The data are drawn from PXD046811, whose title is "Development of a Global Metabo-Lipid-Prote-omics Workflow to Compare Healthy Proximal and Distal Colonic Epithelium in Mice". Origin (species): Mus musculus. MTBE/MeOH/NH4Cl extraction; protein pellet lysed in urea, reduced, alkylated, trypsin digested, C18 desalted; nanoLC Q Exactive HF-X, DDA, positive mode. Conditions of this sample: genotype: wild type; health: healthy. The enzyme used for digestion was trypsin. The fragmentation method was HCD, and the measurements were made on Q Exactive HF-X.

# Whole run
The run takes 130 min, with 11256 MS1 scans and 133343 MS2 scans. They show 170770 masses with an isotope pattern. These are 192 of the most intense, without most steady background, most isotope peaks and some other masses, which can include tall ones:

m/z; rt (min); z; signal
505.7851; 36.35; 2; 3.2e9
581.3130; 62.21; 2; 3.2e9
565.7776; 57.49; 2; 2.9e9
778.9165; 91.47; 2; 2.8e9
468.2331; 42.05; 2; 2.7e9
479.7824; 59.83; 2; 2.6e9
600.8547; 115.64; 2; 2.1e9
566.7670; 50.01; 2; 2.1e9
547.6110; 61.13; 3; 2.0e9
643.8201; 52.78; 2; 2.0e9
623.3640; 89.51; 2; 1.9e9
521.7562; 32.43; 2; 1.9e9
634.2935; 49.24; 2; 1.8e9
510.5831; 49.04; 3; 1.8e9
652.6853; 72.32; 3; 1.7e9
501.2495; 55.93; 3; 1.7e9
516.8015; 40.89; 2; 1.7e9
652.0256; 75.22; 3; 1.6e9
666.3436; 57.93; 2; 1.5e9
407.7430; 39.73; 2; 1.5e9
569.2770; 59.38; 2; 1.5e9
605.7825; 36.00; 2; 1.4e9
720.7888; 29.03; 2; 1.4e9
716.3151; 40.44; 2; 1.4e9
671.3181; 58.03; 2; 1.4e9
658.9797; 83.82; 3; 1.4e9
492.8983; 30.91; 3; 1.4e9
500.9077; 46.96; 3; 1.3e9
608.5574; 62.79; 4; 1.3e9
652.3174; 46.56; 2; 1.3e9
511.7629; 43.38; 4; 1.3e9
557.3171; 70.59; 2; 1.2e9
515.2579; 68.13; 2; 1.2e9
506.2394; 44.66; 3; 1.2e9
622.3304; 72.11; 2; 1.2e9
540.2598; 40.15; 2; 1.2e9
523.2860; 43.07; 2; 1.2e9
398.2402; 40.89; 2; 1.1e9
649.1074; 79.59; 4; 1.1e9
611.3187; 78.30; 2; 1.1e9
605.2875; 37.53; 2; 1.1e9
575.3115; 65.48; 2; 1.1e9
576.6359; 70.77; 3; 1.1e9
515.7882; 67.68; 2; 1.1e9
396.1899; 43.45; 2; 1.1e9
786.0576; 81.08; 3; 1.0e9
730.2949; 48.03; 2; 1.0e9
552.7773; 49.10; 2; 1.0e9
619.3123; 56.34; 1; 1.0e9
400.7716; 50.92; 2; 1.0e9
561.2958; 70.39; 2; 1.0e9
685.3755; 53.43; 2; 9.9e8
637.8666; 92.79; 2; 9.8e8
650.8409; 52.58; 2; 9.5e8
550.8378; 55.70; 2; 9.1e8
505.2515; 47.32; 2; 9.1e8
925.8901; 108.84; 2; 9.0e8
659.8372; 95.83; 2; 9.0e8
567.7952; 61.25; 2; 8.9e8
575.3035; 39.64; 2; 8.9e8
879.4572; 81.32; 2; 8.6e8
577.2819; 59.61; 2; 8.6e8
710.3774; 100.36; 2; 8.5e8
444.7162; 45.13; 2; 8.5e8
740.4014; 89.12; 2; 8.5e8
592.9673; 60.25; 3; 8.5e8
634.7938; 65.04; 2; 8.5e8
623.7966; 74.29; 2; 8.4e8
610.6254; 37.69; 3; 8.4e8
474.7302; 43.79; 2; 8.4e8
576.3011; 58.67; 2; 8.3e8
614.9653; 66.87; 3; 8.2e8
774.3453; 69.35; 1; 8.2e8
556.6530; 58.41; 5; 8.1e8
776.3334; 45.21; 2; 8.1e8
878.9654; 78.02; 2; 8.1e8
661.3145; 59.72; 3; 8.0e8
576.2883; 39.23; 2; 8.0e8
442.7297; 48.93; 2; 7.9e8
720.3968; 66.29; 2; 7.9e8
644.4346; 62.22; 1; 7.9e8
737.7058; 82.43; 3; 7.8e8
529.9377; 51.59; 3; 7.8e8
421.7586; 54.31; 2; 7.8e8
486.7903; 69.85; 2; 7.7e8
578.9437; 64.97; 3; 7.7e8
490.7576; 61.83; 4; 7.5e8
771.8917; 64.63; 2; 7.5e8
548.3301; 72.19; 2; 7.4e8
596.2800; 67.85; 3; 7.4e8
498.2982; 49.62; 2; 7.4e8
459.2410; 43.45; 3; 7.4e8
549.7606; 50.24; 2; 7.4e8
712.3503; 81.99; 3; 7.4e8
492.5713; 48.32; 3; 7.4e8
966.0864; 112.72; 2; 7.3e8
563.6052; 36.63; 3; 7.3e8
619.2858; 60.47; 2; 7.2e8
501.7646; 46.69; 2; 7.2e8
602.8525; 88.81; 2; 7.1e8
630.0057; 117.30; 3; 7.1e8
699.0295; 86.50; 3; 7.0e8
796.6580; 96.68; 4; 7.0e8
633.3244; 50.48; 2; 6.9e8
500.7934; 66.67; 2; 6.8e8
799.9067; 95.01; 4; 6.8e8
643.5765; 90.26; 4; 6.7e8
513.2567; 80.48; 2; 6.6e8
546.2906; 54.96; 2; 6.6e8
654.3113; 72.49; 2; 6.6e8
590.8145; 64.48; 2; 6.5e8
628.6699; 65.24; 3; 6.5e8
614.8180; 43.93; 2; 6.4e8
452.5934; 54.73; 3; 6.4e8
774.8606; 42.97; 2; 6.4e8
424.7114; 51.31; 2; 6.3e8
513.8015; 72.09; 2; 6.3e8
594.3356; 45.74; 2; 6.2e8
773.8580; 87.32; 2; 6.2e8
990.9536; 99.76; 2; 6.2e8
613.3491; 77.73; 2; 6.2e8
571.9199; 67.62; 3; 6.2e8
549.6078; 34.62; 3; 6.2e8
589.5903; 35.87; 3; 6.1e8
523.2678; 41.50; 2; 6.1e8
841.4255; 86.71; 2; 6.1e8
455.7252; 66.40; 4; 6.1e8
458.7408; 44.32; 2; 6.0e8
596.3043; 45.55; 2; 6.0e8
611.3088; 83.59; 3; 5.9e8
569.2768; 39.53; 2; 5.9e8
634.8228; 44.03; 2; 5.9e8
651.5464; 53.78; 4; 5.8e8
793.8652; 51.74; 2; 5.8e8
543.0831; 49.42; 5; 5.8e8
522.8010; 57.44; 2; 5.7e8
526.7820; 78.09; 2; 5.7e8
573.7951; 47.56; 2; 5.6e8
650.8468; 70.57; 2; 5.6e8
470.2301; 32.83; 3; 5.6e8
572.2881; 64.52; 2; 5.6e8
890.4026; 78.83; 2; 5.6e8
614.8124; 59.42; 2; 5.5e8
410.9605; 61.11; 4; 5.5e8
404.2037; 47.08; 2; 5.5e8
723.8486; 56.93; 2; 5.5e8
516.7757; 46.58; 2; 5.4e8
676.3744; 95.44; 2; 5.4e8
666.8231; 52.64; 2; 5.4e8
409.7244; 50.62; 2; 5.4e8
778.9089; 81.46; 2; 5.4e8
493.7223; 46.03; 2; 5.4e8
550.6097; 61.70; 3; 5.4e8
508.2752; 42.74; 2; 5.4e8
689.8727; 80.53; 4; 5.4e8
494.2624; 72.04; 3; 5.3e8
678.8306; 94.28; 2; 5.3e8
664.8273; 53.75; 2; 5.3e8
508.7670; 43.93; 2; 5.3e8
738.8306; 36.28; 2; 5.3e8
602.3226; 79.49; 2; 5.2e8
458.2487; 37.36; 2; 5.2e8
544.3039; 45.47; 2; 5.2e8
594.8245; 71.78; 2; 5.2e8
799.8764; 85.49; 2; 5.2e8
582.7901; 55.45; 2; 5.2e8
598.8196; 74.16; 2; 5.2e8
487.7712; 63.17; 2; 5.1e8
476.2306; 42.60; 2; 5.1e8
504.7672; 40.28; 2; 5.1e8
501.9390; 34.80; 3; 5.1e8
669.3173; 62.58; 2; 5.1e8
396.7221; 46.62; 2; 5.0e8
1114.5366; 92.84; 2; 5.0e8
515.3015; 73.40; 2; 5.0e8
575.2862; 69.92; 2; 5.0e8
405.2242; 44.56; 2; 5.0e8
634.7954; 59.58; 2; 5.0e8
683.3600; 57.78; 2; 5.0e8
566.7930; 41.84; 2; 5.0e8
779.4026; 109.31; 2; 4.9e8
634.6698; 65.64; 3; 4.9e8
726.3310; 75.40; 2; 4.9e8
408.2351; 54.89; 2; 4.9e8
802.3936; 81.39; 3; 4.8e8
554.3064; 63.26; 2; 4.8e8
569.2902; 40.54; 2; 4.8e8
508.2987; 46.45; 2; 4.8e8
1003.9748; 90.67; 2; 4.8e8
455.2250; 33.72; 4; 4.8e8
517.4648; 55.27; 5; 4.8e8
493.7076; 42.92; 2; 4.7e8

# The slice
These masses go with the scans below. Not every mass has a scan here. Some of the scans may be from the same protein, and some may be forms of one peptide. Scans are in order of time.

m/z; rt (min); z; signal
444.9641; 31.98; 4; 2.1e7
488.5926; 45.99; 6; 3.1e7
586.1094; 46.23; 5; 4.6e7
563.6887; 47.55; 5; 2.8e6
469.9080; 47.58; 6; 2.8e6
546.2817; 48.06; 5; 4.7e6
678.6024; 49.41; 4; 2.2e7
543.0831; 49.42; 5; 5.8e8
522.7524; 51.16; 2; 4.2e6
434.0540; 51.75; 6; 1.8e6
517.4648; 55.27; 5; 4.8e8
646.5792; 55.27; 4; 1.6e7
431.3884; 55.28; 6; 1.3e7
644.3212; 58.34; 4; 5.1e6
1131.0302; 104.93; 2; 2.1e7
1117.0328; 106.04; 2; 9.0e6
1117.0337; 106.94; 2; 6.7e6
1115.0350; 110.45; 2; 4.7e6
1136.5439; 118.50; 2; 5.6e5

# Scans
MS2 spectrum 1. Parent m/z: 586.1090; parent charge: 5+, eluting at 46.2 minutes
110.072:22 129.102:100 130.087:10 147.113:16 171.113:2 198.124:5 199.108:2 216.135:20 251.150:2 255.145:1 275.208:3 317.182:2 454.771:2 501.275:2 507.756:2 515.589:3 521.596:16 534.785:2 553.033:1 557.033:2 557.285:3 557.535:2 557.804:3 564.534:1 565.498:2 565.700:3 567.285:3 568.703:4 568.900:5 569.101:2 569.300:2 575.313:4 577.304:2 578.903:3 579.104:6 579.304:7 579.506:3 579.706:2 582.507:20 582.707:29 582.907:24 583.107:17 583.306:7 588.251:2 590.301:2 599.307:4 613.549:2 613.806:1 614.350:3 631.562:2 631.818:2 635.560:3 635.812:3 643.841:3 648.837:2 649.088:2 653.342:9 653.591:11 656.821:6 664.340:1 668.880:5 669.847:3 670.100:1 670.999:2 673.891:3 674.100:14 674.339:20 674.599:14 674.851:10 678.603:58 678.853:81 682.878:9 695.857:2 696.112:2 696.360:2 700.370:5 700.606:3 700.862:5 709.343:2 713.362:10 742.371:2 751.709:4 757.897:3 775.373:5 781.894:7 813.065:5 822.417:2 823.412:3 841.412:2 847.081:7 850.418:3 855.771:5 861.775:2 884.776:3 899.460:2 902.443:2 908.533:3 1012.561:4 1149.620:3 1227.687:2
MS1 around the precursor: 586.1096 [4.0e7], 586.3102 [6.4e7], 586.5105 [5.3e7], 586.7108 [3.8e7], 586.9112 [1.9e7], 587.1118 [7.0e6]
Assignments: 129.102 [y1-H2O], 582.707 [parent-NH3^5], 582.907 [parent-NH3^5 isotope], 110.072 [imm H], 582.507 [parent-H2O^5], 216.135 [b2], 583.107 [parent-NH3^5 2nd isotope], 147.113 [y1], 521.596 [y13+++], 130.087 [y1-NH3], 713.362 [y12++], 682.878 [b12++], 583.306 [parent-NH3^5 3rd isotope], 781.894 [y13++], 847.081 [b22+++], 656.821 [y11++], 198.124 [b2-H2O], 568.900 [y24^5 isotope], 751.709 [b19+++], 568.703 [y24^5], 599.307 [y10++], 275.208 [y2], 557.804 [b10++], 567.285 [y14+++], 884.776 [b23+++], 850.418 [y14++], 614.350 [b11++], 908.533 [y8], 823.412 [b21+++], 1227.687 [b11], 569.101 [y24^5 2nd isotope], 841.412 [y14-H2O++], 199.108 [b2-NH3], 454.771 [y8++], 577.304 [b15+++], 317.182 [b3], 534.785 [y9++], 569.300 [y24^5 3rd isotope], 501.275 [b13+++], 590.301 [y10-H2O++]
Peptide call: SKTSNRPLMVIHHLDEC(cam)PHSQALKK (99%)
Protein: Anterior gradient protein 2 homolog (Agr2, O88312)

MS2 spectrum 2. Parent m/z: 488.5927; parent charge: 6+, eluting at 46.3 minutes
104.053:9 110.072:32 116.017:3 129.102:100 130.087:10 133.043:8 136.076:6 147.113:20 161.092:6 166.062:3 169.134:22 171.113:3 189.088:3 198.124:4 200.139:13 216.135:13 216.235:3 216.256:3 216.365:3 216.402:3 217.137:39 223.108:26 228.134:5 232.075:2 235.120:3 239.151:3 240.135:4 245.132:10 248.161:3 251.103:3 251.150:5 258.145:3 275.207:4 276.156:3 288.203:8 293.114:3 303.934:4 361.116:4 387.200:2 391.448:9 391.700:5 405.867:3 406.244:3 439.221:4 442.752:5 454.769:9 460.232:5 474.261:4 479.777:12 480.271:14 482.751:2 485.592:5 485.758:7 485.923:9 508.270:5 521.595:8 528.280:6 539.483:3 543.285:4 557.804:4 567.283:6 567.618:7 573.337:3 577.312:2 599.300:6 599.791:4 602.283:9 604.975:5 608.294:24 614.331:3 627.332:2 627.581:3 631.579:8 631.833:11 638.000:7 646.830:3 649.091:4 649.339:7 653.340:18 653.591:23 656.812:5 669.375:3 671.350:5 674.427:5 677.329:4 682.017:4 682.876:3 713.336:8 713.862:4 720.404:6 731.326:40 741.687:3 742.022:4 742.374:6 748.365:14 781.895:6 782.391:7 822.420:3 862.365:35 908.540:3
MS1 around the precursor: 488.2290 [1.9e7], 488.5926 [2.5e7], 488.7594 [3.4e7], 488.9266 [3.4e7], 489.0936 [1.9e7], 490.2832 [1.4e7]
Same neutral mass as scan 1, in a different charge state and at about the same time. Recurring here: scan 1's y2, y8, y8++, y10++, y11++, y13++, y13+++ and y14+++.
Assignments: 129.102 [y1-H2O], 110.072 [imm H], 147.113 [y1], 216.135 [b2], 130.087 [y1-NH3], 454.769 [y8++], 485.923 [parent-NH3^6 isotope], 104.053 [imm M], 521.595 [y13+++], 133.043 [imm C(cam)], 567.618 [y14+++ isotope], 485.758 [parent-NH3^6], 782.391 [y13++ isotope], 638.000 [y16+++], 567.283 [y14+++], 781.895 [y13++], 599.300 [y10++], 442.752 [b8++], 674.427 [y6], 508.270 [b9++], 485.592 [parent-H2O^6], 604.975 [y15+++], 656.812 [y11++], 275.207 [y2], 557.804 [b10++], 198.124 [b2-H2O], 406.244 [y7++], 682.876 [b12++], 908.540 [y8], 577.312 [b15+++]
Peptide call: SKTSNRPLMVIHHLDEC(cam)PHSQALKK (99%)
Protein: Anterior gradient protein 2 homolog (Agr2, O88312)
Likely co-fragmented peptide: IMEYYEK/2 at m/z 488.23, with 245.132 [b2], 276.156 [y2], 439.221 [y3], 602.283 [y4], 731.326 [y5], 862.365 [y6]

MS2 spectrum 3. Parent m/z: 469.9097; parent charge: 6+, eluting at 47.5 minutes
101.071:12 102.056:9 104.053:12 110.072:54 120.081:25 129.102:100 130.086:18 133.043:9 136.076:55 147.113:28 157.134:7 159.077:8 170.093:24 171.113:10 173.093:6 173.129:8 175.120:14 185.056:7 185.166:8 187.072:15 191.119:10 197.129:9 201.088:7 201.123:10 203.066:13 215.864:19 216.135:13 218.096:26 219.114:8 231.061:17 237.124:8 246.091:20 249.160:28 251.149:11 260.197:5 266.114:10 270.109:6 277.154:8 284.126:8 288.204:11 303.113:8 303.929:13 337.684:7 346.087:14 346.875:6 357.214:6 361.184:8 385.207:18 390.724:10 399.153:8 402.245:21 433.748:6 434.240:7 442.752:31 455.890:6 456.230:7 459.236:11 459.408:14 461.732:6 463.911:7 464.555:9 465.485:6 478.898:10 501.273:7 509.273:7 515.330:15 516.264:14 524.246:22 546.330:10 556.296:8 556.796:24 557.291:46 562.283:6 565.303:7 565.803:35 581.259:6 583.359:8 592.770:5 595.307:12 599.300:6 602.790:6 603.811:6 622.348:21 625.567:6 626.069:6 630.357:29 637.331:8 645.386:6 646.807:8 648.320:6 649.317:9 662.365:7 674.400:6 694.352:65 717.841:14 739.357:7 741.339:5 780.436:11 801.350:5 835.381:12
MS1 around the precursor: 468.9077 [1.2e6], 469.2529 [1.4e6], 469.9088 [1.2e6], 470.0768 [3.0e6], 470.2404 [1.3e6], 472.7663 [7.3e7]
Relative to scan 2, this peptide measures about 112.10 Da lighter. Recurring here: that scan's b2, b8++ and y1.
Assignments: 129.102 [y1-H2O], 110.072 [imm H], 557.291 [b10-NH3++], 565.803 [b10++], 442.752 [b8++], 147.113 [y1], 556.796 [b10-H2O++], 622.348 [b11++], 130.086 [y1-NH3], 516.264 [b9++], 717.841 [y12++], 216.135 [b2], 101.071 [imm Q], 104.053 [imm M], 595.307 [y15+++], 780.436 [y7], 546.330 [y5], 478.898 [y12+++], 390.724 [y7++], 102.056 [imm E], 133.043 [imm C(cam)], 649.317 [y11++], 337.684 [b6++], 434.240 [b8-NH3++], 461.732 [y8-H2O++], 562.283 [y14+++], 433.748 [b8-H2O++], 260.197 [y2], 592.770 [y10++]
Peptide call: SKTSNRPLM(ox)VIHHLDEC(cam)PHSQALK (99%)
Protein: Anterior gradient protein 2 homolog (Agr2, O88312)
Likely co-fragmented peptide: NMGLYGER/2 at m/z 470.22, with 175.120 [y1], 246.091 [b2], 303.113 [b3], 361.184 [y3], 524.246 [y4], 637.331 [y5], 694.352 [y6]

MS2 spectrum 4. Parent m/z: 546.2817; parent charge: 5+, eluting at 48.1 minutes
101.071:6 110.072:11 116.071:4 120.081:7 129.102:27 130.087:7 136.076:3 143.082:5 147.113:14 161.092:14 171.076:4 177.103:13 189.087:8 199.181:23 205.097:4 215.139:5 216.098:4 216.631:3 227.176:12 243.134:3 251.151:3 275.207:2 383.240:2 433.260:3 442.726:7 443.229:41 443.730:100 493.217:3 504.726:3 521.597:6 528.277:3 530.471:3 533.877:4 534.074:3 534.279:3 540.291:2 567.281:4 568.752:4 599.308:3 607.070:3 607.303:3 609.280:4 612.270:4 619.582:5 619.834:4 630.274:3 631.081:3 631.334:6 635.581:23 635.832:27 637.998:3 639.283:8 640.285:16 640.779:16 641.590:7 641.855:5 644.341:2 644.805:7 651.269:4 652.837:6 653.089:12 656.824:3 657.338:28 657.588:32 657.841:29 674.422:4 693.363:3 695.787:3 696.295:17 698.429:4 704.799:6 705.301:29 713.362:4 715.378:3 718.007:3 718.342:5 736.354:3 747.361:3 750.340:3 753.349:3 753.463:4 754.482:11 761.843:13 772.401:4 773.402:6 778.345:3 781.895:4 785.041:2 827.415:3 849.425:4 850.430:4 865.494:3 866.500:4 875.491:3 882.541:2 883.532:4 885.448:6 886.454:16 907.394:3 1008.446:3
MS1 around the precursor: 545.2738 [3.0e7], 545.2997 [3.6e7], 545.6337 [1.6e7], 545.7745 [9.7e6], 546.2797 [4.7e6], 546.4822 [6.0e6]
Relative to scan 1, the neutral mass is about 199.14 Da lighter. Recurring here: scan 1's y2, y10++, y11++, y12++, y13++, y13+++, y14++ and y14+++.
Assignments: 129.102 [y1-H2O], 161.092 [a2], 147.113 [y1], 110.072 [imm H], 189.087 [b2], 130.087 [y1-NH3], 101.071 [imm Q], 521.597 [y13+++], 171.076 [b2-H2O], 781.895 [y13++], 850.430 [y14++], 713.362 [y12++], 674.422 [y6], 567.281 [y14+++], 637.998 [y16+++], 656.824 [y11++], 607.303 [b15+++], 599.308 [y10++], 275.207 [y2]
Peptide call: TSNRPLM(ox)VIHHLDEC(cam)PHSQALKK (90%)
Protein: Anterior gradient protein 2 homolog (Agr2, O88312)

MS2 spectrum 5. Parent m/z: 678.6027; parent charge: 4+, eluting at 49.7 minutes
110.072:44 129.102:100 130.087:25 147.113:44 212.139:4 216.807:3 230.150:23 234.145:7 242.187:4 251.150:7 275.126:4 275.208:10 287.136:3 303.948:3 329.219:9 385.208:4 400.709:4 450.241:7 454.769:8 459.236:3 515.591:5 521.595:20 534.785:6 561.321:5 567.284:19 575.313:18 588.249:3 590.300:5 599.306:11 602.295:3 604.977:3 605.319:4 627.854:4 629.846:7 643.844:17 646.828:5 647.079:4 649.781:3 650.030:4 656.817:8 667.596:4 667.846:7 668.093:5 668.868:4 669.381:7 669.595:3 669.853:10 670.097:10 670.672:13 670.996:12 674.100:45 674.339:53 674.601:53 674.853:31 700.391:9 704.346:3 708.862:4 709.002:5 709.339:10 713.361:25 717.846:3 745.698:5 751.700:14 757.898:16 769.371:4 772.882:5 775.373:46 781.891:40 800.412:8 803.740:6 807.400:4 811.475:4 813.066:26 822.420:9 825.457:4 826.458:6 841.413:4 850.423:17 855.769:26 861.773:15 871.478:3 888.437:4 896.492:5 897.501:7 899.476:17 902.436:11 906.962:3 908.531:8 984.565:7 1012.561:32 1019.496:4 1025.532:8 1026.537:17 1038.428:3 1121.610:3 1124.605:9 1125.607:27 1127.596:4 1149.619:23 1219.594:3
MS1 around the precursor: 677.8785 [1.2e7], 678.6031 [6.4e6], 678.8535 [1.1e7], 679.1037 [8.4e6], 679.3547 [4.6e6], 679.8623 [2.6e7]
Relative to scan 4, this peptide measures about 15.99 Da lighter. Shared peaks include that scan's y2, y10++, y11++, y12++, y13++, y13+++, y14++ and y14+++.
Assignments: 129.102 [y1-H2O], 674.339 [parent-NH3++++], 775.373 [b20+++], 674.100 [parent-H2O++++], 147.113 [y1], 110.072 [imm H], 781.891 [y13++], 1012.561 [b9], 813.066 [b21+++], 855.769 [b22+++], 130.087 [y1-NH3], 713.361 [y12++], 1149.619 [b10], 521.595 [y13+++], 567.284 [y14+++], 575.313 [b10++], 850.423 [y14++], 899.476 [b8], 643.844 [b11++], 757.898 [b13++], 751.700 [b19+++], 902.436 [b15++], 599.306 [y10++], 275.208 [y2], 709.339 [b18+++ isotope], 822.420 [b14++], 700.391 [b12++], 656.817 [y11++], 454.769 [y8++], 908.531 [y8], 800.412 [b7], 450.241 [b8++], 984.565 [a9], 251.150 [int(IH)], 534.785 [y9++], 590.300 [y10-H2O++], 709.002 [b18+++], 772.882 [y13-H2O++], 811.475 [y7], 400.709 [b7++], 841.413 [y14-H2O++], 275.126 [int(HH)], 1019.496 [b17++], 242.187 [int(LK)], 906.962 [y15++], 604.977 [y15+++], 871.478 [a8], 459.236 [b4], 287.136 [int(SQA)]
Peptide call: TSNRPLMVIHHLDEC(cam)PHSQALKK (99%)
Protein: Anterior gradient protein 2 homolog (Agr2, O88312)

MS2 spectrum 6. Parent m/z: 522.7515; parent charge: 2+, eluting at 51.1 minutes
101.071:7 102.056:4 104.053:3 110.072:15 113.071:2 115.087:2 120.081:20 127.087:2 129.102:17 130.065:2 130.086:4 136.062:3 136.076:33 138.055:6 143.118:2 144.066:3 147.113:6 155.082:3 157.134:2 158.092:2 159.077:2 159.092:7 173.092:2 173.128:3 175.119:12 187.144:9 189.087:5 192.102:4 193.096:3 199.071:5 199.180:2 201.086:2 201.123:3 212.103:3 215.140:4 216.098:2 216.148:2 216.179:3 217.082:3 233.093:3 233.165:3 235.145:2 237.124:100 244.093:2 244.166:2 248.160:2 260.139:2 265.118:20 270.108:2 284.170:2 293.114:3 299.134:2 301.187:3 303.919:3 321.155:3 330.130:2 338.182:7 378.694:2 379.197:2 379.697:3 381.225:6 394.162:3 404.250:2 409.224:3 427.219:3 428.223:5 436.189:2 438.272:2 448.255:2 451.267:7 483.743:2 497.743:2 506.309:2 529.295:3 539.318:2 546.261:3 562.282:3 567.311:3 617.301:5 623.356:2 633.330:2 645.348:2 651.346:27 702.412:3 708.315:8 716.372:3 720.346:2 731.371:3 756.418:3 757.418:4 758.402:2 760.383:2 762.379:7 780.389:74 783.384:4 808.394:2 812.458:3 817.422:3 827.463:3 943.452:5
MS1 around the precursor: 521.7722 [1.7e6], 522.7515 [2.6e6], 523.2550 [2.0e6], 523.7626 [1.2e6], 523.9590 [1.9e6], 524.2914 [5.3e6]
Assignments: 237.124 [a2], 780.389 [y6], 136.076 [imm Y], 651.346 [y5], 265.118 [b2], 175.119 [y1], 451.267 [y3], 762.379 [y6-H2O], 338.182 [y2], 943.452 [y7], 102.056 [imm E], 321.155 [y2-NH3], 293.114 [int(YE)], 394.162 [b3], 633.330 [y5-H2O], 330.130 [int(EEA)], 158.092 [y1-NH3], 173.092 [int(EA-CO)], 201.086 [int(EA)]
Peptide call: TYEEALYR (99%)
Protein: Anterior gradient protein 2 homolog (Agr2, O88312)

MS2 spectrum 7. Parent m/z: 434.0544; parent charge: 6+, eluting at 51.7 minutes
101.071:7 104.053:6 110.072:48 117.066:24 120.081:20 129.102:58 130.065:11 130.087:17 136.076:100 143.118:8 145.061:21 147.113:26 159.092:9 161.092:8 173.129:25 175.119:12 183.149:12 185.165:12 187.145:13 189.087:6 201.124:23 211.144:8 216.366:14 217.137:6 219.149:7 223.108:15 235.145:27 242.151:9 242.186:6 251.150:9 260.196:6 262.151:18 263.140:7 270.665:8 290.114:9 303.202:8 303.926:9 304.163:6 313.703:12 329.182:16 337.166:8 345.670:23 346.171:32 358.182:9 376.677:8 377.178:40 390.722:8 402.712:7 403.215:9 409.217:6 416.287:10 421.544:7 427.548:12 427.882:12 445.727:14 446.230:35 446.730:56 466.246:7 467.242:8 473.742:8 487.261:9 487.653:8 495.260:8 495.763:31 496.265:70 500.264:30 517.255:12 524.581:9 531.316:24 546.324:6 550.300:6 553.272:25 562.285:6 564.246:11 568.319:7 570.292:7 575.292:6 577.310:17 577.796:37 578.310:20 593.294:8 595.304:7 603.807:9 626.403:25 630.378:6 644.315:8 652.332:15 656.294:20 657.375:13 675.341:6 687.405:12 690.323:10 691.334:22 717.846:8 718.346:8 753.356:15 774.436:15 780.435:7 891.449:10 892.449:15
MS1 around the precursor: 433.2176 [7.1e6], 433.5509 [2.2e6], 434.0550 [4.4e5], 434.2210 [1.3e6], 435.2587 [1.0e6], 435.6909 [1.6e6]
Against scan 4, this peptide measures about 128.09 Da lighter. The peaks in common include that scan's b2 and y1. Shifted by that mass, divided by the ion's charge: that scan's y6 to 546.324 (y5 here), y13++ to 717.846 (y12++ here), y14+++ to 524.581 (y13+++ here), y16+++ to 595.304 (y15+++ here).
Assignments: 129.102 [y1-H2O], 110.072 [imm H], 147.113 [y1], 130.087 [y1-NH3], 892.449 [y15++], 652.332 [b6-NH3], 524.581 [y13+++], 161.092 [a2], 718.346 [y12++ isotope], 717.846 [y12++], 390.722 [y7++], 644.315 [y16+++], 780.435 [y7], 595.304 [y15+++], 101.071 [imm Q], 562.285 [y14+++], 104.053 [imm M], 242.186 [y2-H2O], 260.196 [y2], 189.087 [b2], 546.324 [y5]
Peptide call: TSNRPLM(ox)VIHHLDEC(cam)PHSQALK (90%)
Protein: Anterior gradient protein 2 homolog (Agr2, O88312)

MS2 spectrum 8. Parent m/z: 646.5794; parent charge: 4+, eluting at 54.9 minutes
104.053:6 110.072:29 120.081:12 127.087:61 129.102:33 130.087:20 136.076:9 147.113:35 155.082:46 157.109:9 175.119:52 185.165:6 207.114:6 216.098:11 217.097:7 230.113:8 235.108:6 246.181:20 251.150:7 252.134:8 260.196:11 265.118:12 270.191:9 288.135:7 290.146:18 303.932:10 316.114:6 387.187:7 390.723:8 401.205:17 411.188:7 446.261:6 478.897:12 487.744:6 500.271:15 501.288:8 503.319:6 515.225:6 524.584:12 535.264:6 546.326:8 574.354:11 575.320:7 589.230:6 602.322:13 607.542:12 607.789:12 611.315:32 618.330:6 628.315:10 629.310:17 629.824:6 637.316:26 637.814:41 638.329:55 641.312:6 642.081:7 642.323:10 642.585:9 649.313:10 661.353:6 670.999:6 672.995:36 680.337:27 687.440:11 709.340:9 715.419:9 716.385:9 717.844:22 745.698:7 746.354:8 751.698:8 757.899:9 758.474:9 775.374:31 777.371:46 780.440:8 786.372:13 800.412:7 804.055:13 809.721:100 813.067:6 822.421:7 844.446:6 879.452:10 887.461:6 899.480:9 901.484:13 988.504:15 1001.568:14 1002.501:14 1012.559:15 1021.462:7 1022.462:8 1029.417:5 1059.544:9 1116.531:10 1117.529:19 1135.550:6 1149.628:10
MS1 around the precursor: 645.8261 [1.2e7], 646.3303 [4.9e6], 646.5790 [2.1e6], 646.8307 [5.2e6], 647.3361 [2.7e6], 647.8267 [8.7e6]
Relative to scan 7, this peptide measures about 15.99 Da lighter. Shared peaks include scan 7's y1, y2, y5, y7, y7++, y12++ and y13+++.
Assignments: 777.371 [y13-H2O++], 147.113 [y1], 129.102 [y1-H2O], 775.374 [b20+++], 110.072 [imm H], 717.844 [y12++], 130.087 [y1-NH3], 1012.559 [b9], 786.372 [y13++], 478.897 [y12+++], 524.584 [y13+++], 260.196 [y2], 649.313 [y11++], 642.323 [parent-NH3++++], 1149.628 [b10], 757.899 [b13++], 899.480 [b8], 709.340 [y12-NH3++], 546.326 [y5], 390.723 [y7++], 780.440 [y7], 751.698 [b19+++], 575.320 [b10++], 642.081 [parent-H2O++++], 822.421 [b14++], 800.412 [b7], 813.067 [b21+++], 535.264 [y9++], 104.053 [imm M]
Peptide call: TSNRPLMVIHHLDEC(cam)PHSQALK (99%)
Protein: Anterior gradient protein 2 homolog (Agr2, O88312)
Likely co-fragmented peptide: RLPEDLYNDR/2 at m/z 645.83, with 175.119 [y1], 270.191 [b2], 290.146 [y2], 611.315 [b5], 680.337 [y5], 887.461 [b7], 1021.462 [y8], 1116.531 [b9]

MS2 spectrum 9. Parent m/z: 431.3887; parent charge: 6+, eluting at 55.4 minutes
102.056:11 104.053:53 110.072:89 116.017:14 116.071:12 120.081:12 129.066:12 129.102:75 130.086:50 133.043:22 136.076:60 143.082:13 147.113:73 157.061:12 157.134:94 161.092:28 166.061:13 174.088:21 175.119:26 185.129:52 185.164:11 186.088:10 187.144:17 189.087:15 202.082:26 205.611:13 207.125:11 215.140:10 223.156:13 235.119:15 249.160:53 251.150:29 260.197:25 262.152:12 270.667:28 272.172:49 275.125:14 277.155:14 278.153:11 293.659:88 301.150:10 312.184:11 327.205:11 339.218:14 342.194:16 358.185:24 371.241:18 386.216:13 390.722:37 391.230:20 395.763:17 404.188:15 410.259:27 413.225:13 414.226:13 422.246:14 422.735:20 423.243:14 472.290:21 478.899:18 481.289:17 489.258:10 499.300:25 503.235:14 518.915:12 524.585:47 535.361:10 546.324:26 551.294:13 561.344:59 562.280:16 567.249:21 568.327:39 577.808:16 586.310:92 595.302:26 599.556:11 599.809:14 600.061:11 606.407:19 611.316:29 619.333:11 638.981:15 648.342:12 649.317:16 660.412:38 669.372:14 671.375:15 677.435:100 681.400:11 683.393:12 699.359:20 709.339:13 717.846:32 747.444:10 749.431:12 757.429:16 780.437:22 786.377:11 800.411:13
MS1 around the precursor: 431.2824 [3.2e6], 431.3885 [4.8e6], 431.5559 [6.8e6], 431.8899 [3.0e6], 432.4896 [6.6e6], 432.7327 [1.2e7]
The same neutral mass as scan 8, at another charge and at about the same time. Recurring here: that scan's y5, y7, y7++, y11++, y12++, y12+++, y13++ and y13+++.
Assignments: 110.072 [imm H], 129.102 [y1-H2O], 147.113 [y1], 104.053 [imm M], 130.086 [y1-NH3], 524.585 [y13+++], 390.722 [y7++], 717.846 [y12++], 161.092 [a2], 595.302 [y15+++], 546.324 [y5], 260.197 [y2], 358.185 [int(SNR)], 133.043 [imm C(cam)], 780.437 [y7], 478.899 [y12+++], 481.289 [int(NRPL)], 342.194 [y6++], 562.280 [y14+++], 649.317 [y11++], 189.087 [b2], 638.981 [y16+++], 503.235 [int(HHLD)], 669.372 [b6], 800.411 [b7], 102.056 [imm E], 786.377 [y13++]
Peptide call: TSNRPLMVIHHLDEC(cam)PHSQALK (99%)
Protein: Anterior gradient protein 2 homolog (Agr2, O88312)
Likely co-fragmented peptide: NSVAVLMK/2 at m/z 431.25, with 202.082 [b2], 278.153 [y2], 301.150 [b3], 561.344 [y5], 660.412 [y6], 747.444 [y7]

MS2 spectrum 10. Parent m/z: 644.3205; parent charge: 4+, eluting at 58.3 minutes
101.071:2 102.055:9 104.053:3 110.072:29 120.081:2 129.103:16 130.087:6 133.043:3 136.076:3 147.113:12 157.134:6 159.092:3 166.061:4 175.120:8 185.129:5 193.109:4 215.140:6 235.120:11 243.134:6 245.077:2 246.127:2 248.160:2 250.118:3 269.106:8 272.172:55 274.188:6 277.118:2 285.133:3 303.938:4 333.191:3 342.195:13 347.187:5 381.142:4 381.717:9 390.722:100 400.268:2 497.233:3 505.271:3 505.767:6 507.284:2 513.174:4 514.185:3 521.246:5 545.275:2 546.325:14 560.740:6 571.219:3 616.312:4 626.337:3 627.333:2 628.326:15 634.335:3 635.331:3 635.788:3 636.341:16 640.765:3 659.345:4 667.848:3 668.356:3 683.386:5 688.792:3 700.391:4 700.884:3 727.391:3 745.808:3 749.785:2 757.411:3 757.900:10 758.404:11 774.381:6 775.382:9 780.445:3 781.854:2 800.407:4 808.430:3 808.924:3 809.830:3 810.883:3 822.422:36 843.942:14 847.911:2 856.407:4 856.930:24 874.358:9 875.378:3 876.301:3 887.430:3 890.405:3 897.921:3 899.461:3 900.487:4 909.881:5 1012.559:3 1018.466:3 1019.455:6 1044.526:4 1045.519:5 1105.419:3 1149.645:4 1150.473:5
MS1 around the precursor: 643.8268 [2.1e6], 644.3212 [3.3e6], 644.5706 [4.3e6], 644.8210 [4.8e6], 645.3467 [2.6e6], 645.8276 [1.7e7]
Assignments: 390.722 [y7++], 822.422 [b14++], 110.072 [imm H], 129.103 [y1-H2O], 546.325 [y5], 342.195 [y6++], 147.113 [y1], 758.404 [b13++ isotope], 757.900 [b13++], 381.717 [y7-H2O++], 102.055 [imm E], 130.087 [y1-NH3], 521.246 [int(PHSQA)], 683.386 [y6], 700.391 [b12++], 800.407 [b7], 1012.559 [b9], 635.331 [b11-NH3++], 634.335 [int(PHSQAL)], 635.788 [y11-H2O++], 104.053 [imm M], 333.191 [y6-H2O++], 897.921 [b15++], 780.445 [y7], 781.854 [y13++], 101.071 [imm Q]
Peptide call: TSNRPLMVIHHLDEC(triox)PHSQALK (40%)
Protein: Anterior gradient protein 2 homolog (Agr2, O88312), if the peptide is right

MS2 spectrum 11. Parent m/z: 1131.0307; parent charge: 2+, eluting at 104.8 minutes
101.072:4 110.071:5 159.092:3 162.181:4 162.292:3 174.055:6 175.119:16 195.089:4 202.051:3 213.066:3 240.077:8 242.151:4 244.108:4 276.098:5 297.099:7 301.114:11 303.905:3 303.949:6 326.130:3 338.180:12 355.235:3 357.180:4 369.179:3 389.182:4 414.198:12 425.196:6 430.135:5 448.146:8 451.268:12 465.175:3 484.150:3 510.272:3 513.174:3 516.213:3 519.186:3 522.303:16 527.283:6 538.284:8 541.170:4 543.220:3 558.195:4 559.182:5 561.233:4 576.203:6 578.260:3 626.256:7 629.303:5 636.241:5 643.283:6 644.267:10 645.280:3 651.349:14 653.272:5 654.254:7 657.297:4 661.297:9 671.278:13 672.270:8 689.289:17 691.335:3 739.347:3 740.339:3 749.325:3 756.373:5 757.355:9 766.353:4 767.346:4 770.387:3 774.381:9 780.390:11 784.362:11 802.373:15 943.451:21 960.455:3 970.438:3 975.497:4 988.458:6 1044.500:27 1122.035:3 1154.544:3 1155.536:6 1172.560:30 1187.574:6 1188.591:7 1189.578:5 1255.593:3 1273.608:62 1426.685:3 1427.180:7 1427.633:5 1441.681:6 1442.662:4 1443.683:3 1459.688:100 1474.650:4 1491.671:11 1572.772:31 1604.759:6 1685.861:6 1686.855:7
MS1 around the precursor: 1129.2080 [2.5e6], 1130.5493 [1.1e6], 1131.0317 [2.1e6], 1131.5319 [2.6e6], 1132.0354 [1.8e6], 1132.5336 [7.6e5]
Against scan 6, the neutral mass is about 1216.56 Da heavier. Shared peaks include scan 6's y1, y2, y3, y5, y6 and y7.
Assignments: 1459.688 [y11], 1273.608 [y10], 1572.772 [y12], 1172.560 [y9], 1044.500 [y8], 943.451 [y7], 689.289 [b6], 522.303 [y4], 175.119 [y1], 802.373 [b7], 651.349 [y5], 671.278 [b6-H2O], 451.268 [y3], 414.198 [int(GDQL)], 338.180 [y2], 780.390 [y6], 784.362 [b7-H2O], 301.114 [int(GDQ)], 774.381 [a7], 661.297 [a6], 448.146 [b4], 672.270 [b6-NH3], 1686.855 [y13 isotope], 988.458 [b8], 1685.861 [y13], 1155.536 [y9-NH3], 576.203 [b5], 1441.681 [y11-H2O], 430.135 [b4-H2O], 559.182 [b5-NH3], 276.098 [b2], 1442.662 [y11-NH3], 558.195 [b5-H2O], 357.180 [int(DQL)], 101.072 [imm Q], 242.151 [int(QL)], 960.455 [a8], 1255.593 [y10-H2O], 159.092 [imm W], 970.438 [b8-H2O], 355.235 [int(QLI)], 1154.544 [y9-H2O], 1122.035 [parent-H2O++], 519.186 [int(W(diox)GDQ)]
Peptide call: GW(diox)GDQLIWTQTYEEALYR (85%)
Protein: Anterior gradient protein 2 homolog (Agr2, O88312)

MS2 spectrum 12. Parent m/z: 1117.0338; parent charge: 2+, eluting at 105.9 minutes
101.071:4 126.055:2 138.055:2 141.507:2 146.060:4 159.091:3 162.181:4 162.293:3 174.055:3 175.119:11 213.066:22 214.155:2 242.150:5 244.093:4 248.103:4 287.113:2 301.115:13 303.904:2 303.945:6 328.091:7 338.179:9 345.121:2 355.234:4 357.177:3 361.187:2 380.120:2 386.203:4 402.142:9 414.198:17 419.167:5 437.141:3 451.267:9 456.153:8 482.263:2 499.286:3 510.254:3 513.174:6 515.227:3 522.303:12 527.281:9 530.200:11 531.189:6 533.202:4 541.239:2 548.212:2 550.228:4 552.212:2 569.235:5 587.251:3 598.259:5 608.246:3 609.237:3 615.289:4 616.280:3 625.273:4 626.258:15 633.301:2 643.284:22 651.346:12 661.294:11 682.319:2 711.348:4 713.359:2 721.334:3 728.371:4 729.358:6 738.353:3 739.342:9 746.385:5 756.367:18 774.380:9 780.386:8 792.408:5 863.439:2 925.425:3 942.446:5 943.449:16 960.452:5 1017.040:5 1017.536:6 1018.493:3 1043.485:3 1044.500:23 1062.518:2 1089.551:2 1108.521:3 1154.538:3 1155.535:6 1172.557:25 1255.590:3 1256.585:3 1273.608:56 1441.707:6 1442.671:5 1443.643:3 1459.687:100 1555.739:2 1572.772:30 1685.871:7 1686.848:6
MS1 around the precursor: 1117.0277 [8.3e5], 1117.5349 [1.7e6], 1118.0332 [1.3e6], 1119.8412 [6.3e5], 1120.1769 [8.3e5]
Compared with scan 11, this peptide measures about 27.99 Da lighter. Recurring here: that scan's y5, y6, y7, y8, y9, y10, y11 and y12. Moved by the same mass: scan 11's b2 to 248.103, b5 to 548.212, b6 to 661.294, b7 to 774.380, b8 to 960.452.
Assignments: 1459.687 [y11], 1273.608 [y10], 1572.772 [y12], 1172.557 [y9], 1044.500 [y8], 643.284 [b6-H2O], 756.367 [b7-H2O], 414.198 [int(GDQL)], 943.449 [y7], 301.115 [int(GDQ)], 522.303 [y4], 651.346 [y5], 530.200 [b5-H2O], 175.119 [y1], 661.294 [b6], 338.179 [y2], 774.380 [b7], 451.267 [y3], 402.142 [b4-H2O], 780.386 [y6], 1155.535 [y9-NH3], 531.189 [b5-NH3], 942.446 [b8-H2O], 1442.671 [y11-NH3], 746.385 [a7], 242.150 [int(QL)], 960.452 [b8], 244.093 [int(DQ)], 355.234 [int(QLI)], 101.071 [imm Q], 248.103 [b2], 1154.538 [y9-H2O], 1043.485 [b9-H2O], 1108.521 [parent-NH3++], 721.334 [y11-H2O++], 159.091 [imm W], 1256.585 [y10-NH3], 357.177 [int(DQL)], 1255.590 [y10-H2O], 633.301 [a6], 214.155 [int(QL-CO)], 548.212 [b5], 1555.739 [y12-NH3], 287.113 [b3-H2O]
Peptide call: GW(kyn)GDQLIWTQTYEEALYR (90%)
Protein: Anterior gradient protein 2 homolog (Agr2, O88312)

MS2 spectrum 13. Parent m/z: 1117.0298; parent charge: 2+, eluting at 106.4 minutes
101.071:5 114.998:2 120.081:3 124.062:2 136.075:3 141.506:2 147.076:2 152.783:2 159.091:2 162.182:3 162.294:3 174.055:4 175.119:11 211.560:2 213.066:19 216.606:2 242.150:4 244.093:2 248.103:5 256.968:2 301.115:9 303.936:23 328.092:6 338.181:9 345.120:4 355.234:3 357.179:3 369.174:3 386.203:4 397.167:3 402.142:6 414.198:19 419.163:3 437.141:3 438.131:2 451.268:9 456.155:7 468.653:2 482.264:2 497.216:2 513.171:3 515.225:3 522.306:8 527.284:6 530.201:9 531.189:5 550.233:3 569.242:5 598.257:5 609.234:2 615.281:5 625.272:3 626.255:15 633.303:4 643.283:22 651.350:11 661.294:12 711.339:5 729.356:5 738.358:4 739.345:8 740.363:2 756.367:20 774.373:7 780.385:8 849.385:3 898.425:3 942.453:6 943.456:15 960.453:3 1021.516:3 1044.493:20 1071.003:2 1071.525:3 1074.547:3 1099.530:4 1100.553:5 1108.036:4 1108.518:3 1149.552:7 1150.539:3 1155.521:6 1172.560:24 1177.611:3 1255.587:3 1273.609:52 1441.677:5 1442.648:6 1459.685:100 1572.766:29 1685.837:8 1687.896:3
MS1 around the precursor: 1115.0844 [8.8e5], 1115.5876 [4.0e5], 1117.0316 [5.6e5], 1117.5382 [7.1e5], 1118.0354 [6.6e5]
Same precursor as scan 12. Shared peaks include that scan's y5, y6, y7, y8, y9, y10, y11 and y12.
Assignments: 1459.685 [y11], 1273.609 [y10], 1572.766 [y12], 1172.560 [y9], 643.283 [b6-H2O], 756.367 [b7-H2O], 1044.493 [y8], 414.198 [int(GDQL)], 943.456 [y7], 661.294 [b6], 175.119 [y1], 651.350 [y5], 338.181 [y2], 451.268 [y3], 530.201 [b5-H2O], 301.115 [int(GDQ)], 780.385 [y6], 1685.837 [y13], 522.306 [y4], 774.373 [b7], 1155.521 [y9-NH3], 1442.648 [y11-NH3], 402.142 [b4-H2O], 942.453 [b8-H2O], 101.071 [imm Q], 1441.677 [y11-H2O], 248.103 [b2], 531.189 [b5-NH3], 242.150 [int(QL)], 633.303 [a6], 1108.036 [parent-H2O++], 1255.587 [y10-H2O], 136.075 [imm Y], 960.453 [b8], 355.234 [int(QLI)], 1108.518 [parent-NH3++], 357.179 [int(DQL)], 159.091 [imm W], 244.093 [int(DQ)]
Peptide call: GW(kyn)GDQLIWTQTYEEALYR (90%)
Protein: Anterior gradient protein 2 homolog (Agr2, O88312)

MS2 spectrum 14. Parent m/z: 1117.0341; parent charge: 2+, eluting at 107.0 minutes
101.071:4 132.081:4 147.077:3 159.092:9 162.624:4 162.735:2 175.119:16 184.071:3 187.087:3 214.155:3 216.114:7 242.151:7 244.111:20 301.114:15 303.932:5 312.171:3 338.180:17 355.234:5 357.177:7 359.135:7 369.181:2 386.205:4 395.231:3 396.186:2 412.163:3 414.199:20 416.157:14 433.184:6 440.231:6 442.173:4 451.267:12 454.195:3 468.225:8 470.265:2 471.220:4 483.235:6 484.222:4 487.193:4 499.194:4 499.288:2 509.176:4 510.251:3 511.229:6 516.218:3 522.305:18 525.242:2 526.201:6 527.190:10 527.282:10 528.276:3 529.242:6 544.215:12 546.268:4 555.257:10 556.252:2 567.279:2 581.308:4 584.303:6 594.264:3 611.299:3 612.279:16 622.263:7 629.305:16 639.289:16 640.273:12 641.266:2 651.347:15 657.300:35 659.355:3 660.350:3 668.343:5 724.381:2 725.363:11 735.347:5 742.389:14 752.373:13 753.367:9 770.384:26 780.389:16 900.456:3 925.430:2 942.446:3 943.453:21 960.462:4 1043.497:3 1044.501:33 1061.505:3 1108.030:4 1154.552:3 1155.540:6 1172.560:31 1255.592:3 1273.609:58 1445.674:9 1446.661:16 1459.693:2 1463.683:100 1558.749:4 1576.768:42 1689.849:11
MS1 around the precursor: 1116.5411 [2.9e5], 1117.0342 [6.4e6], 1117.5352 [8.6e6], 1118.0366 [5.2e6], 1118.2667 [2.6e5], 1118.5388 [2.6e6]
The same precursor as scan 12. A modification may sit on another residue here, which would move the fragments between the two sites. Shared peaks include scan 12's y3, y4, y5, y6, y7, y8, y9 and y10.
Assignments: 1463.683 [y11], 1273.609 [y10], 1576.768 [y12], 657.300 [b6], 1044.501 [y8], 1172.560 [y9], 770.384 [b7], 943.453 [y7], 414.199 [int(GDQL)], 244.111 [b2], 522.305 [y4], 338.180 [y2], 629.305 [a6], 639.289 [b6-H2O], 1446.661 [y11-NH3], 780.389 [y6], 175.119 [y1], 651.347 [y5], 301.114 [int(GDQ)], 742.389 [a7], 416.157 [b4], 752.373 [b7-H2O], 544.215 [b5], 451.267 [y3], 640.273 [b6-NH3], 1689.849 [y13], 527.190 [b5-NH3], 1445.674 [y11-H2O], 159.092 [imm W], 216.114 [a2], 359.135 [int(WGD)], 357.177 [int(DQL)], 242.151 [int(QL)], 526.201 [b5-H2O], 1155.540 [y9-NH3], 355.234 [int(QLI)], 960.462 [b8], 1108.030 [parent-H2O++], 101.071 [imm Q], 487.193 [int(WGDQ)], 1558.749 [y12-H2O], 1154.552 [y9-H2O], 214.155 [int(QL-CO)], 1043.497 [b9-H2O], 942.446 [b8-H2O], 516.218 [a5], 1255.592 [y10-H2O], 1061.505 [b9], 900.456 [y14-H2O++], 470.265 [int(DQLI)]
Peptide call: GWGDQLIW(kyn)TQTYEEALYR (90%)
Protein: Anterior gradient protein 2 homolog (Agr2, O88312)

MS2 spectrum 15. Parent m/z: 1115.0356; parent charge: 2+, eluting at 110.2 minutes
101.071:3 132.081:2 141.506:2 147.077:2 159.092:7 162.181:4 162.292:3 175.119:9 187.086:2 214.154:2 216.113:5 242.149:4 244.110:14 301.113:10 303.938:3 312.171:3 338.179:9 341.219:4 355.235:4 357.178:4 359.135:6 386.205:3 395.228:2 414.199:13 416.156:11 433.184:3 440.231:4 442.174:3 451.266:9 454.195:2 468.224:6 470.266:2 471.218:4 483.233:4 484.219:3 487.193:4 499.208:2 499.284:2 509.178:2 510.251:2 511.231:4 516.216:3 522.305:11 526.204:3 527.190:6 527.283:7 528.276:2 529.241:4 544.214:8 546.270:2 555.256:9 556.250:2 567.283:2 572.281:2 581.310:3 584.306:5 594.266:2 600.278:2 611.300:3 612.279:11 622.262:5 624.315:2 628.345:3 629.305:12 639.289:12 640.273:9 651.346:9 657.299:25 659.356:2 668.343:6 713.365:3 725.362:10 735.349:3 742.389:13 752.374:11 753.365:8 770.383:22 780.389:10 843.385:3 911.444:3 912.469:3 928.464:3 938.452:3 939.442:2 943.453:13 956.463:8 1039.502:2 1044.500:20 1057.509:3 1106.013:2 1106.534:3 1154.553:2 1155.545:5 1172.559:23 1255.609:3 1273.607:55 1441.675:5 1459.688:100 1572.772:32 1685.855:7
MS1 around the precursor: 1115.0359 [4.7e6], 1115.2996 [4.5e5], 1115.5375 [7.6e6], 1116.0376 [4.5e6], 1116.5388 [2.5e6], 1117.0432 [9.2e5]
Against scan 13, this peptide measures about 3.99 Da lighter. Recurring here: that scan's y6, y7, y8, y9, y10, y11, y12 and y13. Moved by the same mass: scan 13's b2 to 244.110, b6 to 657.299, b7 to 770.383, b8 to 956.463.
Assignments: 1459.688 [y11], 1273.607 [y10], 1572.772 [y12], 657.299 [b6], 1172.559 [y9], 770.383 [b7], 1044.500 [y8], 244.110 [b2], 414.199 [int(GDQL)], 742.389 [a7], 943.453 [y7], 639.289 [b6-H2O], 629.305 [a6], 752.374 [b7-H2O], 416.156 [b4], 522.305 [y4], 780.389 [y6], 301.113 [int(GDQ)], 338.179 [y2], 651.346 [y5], 451.266 [y3], 640.273 [b6-NH3], 175.119 [y1], 544.214 [b5], 956.463 [b8], 159.092 [imm W], 1685.855 [y13], 359.135 [int(WGD)], 527.190 [b5-NH3], 216.113 [a2], 1441.675 [y11-H2O], 357.178 [int(DQL)], 242.149 [int(QL)], 355.235 [int(QLI)], 487.193 [int(WGDQ)], 526.204 [b5-H2O], 1057.509 [b9], 938.452 [b8-H2O], 101.071 [imm Q], 928.464 [a8], 939.442 [b8-NH3], 1039.502 [b9-H2O], 214.154 [int(QL-CO)], 1154.553 [y9-H2O]
Peptide call: GWGDQLIWTQTYEEALYR (99%)
Protein: Anterior gradient protein 2 homolog (Agr2, O88312)

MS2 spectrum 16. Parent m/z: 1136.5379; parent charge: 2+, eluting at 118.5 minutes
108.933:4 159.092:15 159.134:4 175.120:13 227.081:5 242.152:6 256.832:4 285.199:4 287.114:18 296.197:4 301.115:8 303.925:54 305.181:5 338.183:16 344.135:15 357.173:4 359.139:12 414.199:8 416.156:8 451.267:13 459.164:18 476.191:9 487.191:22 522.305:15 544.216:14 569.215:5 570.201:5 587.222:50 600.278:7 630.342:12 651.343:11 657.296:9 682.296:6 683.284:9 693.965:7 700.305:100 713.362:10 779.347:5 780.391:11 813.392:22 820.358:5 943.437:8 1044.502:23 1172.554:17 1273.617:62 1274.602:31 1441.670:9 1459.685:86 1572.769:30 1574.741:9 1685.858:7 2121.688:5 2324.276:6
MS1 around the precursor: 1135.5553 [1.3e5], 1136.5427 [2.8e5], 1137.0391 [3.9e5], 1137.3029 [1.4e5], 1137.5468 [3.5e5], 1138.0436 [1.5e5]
Relative to scan 15, this peptide measures about 43.00 Da heavier. Recurring here: that scan's y5, y6, y8, y9, y10, y11, y12 and y13. Shifted by that mass: that scan's b2 to 287.114, b4 to 459.164, b5 to 587.222, b6 to 700.305, b7 to 813.392.
Assignments: 700.305 [b6], 1459.685 [y11], 1273.617 [y10], 587.222 [b5], 1572.769 [y12], 1044.502 [y8], 813.392 [b7], 487.191 [int(WGDQ)], 287.114 [b2], 459.164 [b4], 1172.554 [y9], 338.183 [y2], 522.305 [y4], 344.135 [b3], 159.092 [imm W], 451.267 [y3], 175.120 [y1], 780.391 [y6], 651.343 [y5], 683.284 [b6-NH3], 1441.670 [y11-H2O], 301.115 [int(GDQ)], 414.199 [int(GDQL)], 1685.858 [y13], 242.152 [int(QL)], 682.296 [b6-H2O], 569.215 [b5-H2O], 570.201 [b5-NH3]
Peptide call: (carb)-GWGDQLIWTQTYEEALYR (85%)
Protein: Anterior gradient protein 2 homolog (Agr2, O88312)

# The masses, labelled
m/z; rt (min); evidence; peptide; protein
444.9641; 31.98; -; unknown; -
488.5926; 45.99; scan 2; SKTSNRPLMVIHHLDEC(cam)PHSQALKK; Agr2
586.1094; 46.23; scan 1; SKTSNRPLMVIHHLDEC(cam)PHSQALKK; Agr2
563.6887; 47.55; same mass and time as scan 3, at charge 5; SKTSNRPLM(ox)VIHHLDEC(cam)PHSQALK; Agr2
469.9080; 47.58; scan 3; SKTSNRPLM(ox)VIHHLDEC(cam)PHSQALK; Agr2
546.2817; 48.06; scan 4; TSNRPLM(ox)VIHHLDEC(cam)PHSQALKK; Agr2
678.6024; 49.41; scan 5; TSNRPLMVIHHLDEC(cam)PHSQALKK; Agr2
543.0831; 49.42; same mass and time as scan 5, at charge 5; TSNRPLMVIHHLDEC(cam)PHSQALKK; Agr2
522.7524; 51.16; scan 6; TYEEALYR; Agr2
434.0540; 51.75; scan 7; TSNRPLM(ox)VIHHLDEC(cam)PHSQALK; Agr2
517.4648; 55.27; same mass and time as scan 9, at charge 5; TSNRPLMVIHHLDEC(cam)PHSQALK; Agr2
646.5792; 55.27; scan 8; TSNRPLMVIHHLDEC(cam)PHSQALK; Agr2
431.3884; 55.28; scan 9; TSNRPLMVIHHLDEC(cam)PHSQALK; Agr2
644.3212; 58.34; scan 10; TSNRPLMVIHHLDEC(triox)PHSQALK (only a guess); Agr2, if the peptide is right
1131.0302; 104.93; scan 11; GW(diox)GDQLIWTQTYEEALYR; Agr2
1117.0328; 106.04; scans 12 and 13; GW(kyn)GDQLIWTQTYEEALYR; Agr2
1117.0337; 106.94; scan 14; GWGDQLIW(kyn)TQTYEEALYR; Agr2
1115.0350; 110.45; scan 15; GWGDQLIWTQTYEEALYR; Agr2
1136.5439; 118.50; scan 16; (carb)-GWGDQLIWTQTYEEALYR; Agr2

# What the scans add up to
- Scans 1, 2, 3, 4, 5, 6, 7, 8, 9, 11, 12, 13, 14, 15 and 16: 6 peptides of Anterior gradient protein 2 homolog (Agr2, O88312). These scans cover residues 47-89 of its 175 residues. Scan 10 may belong here too.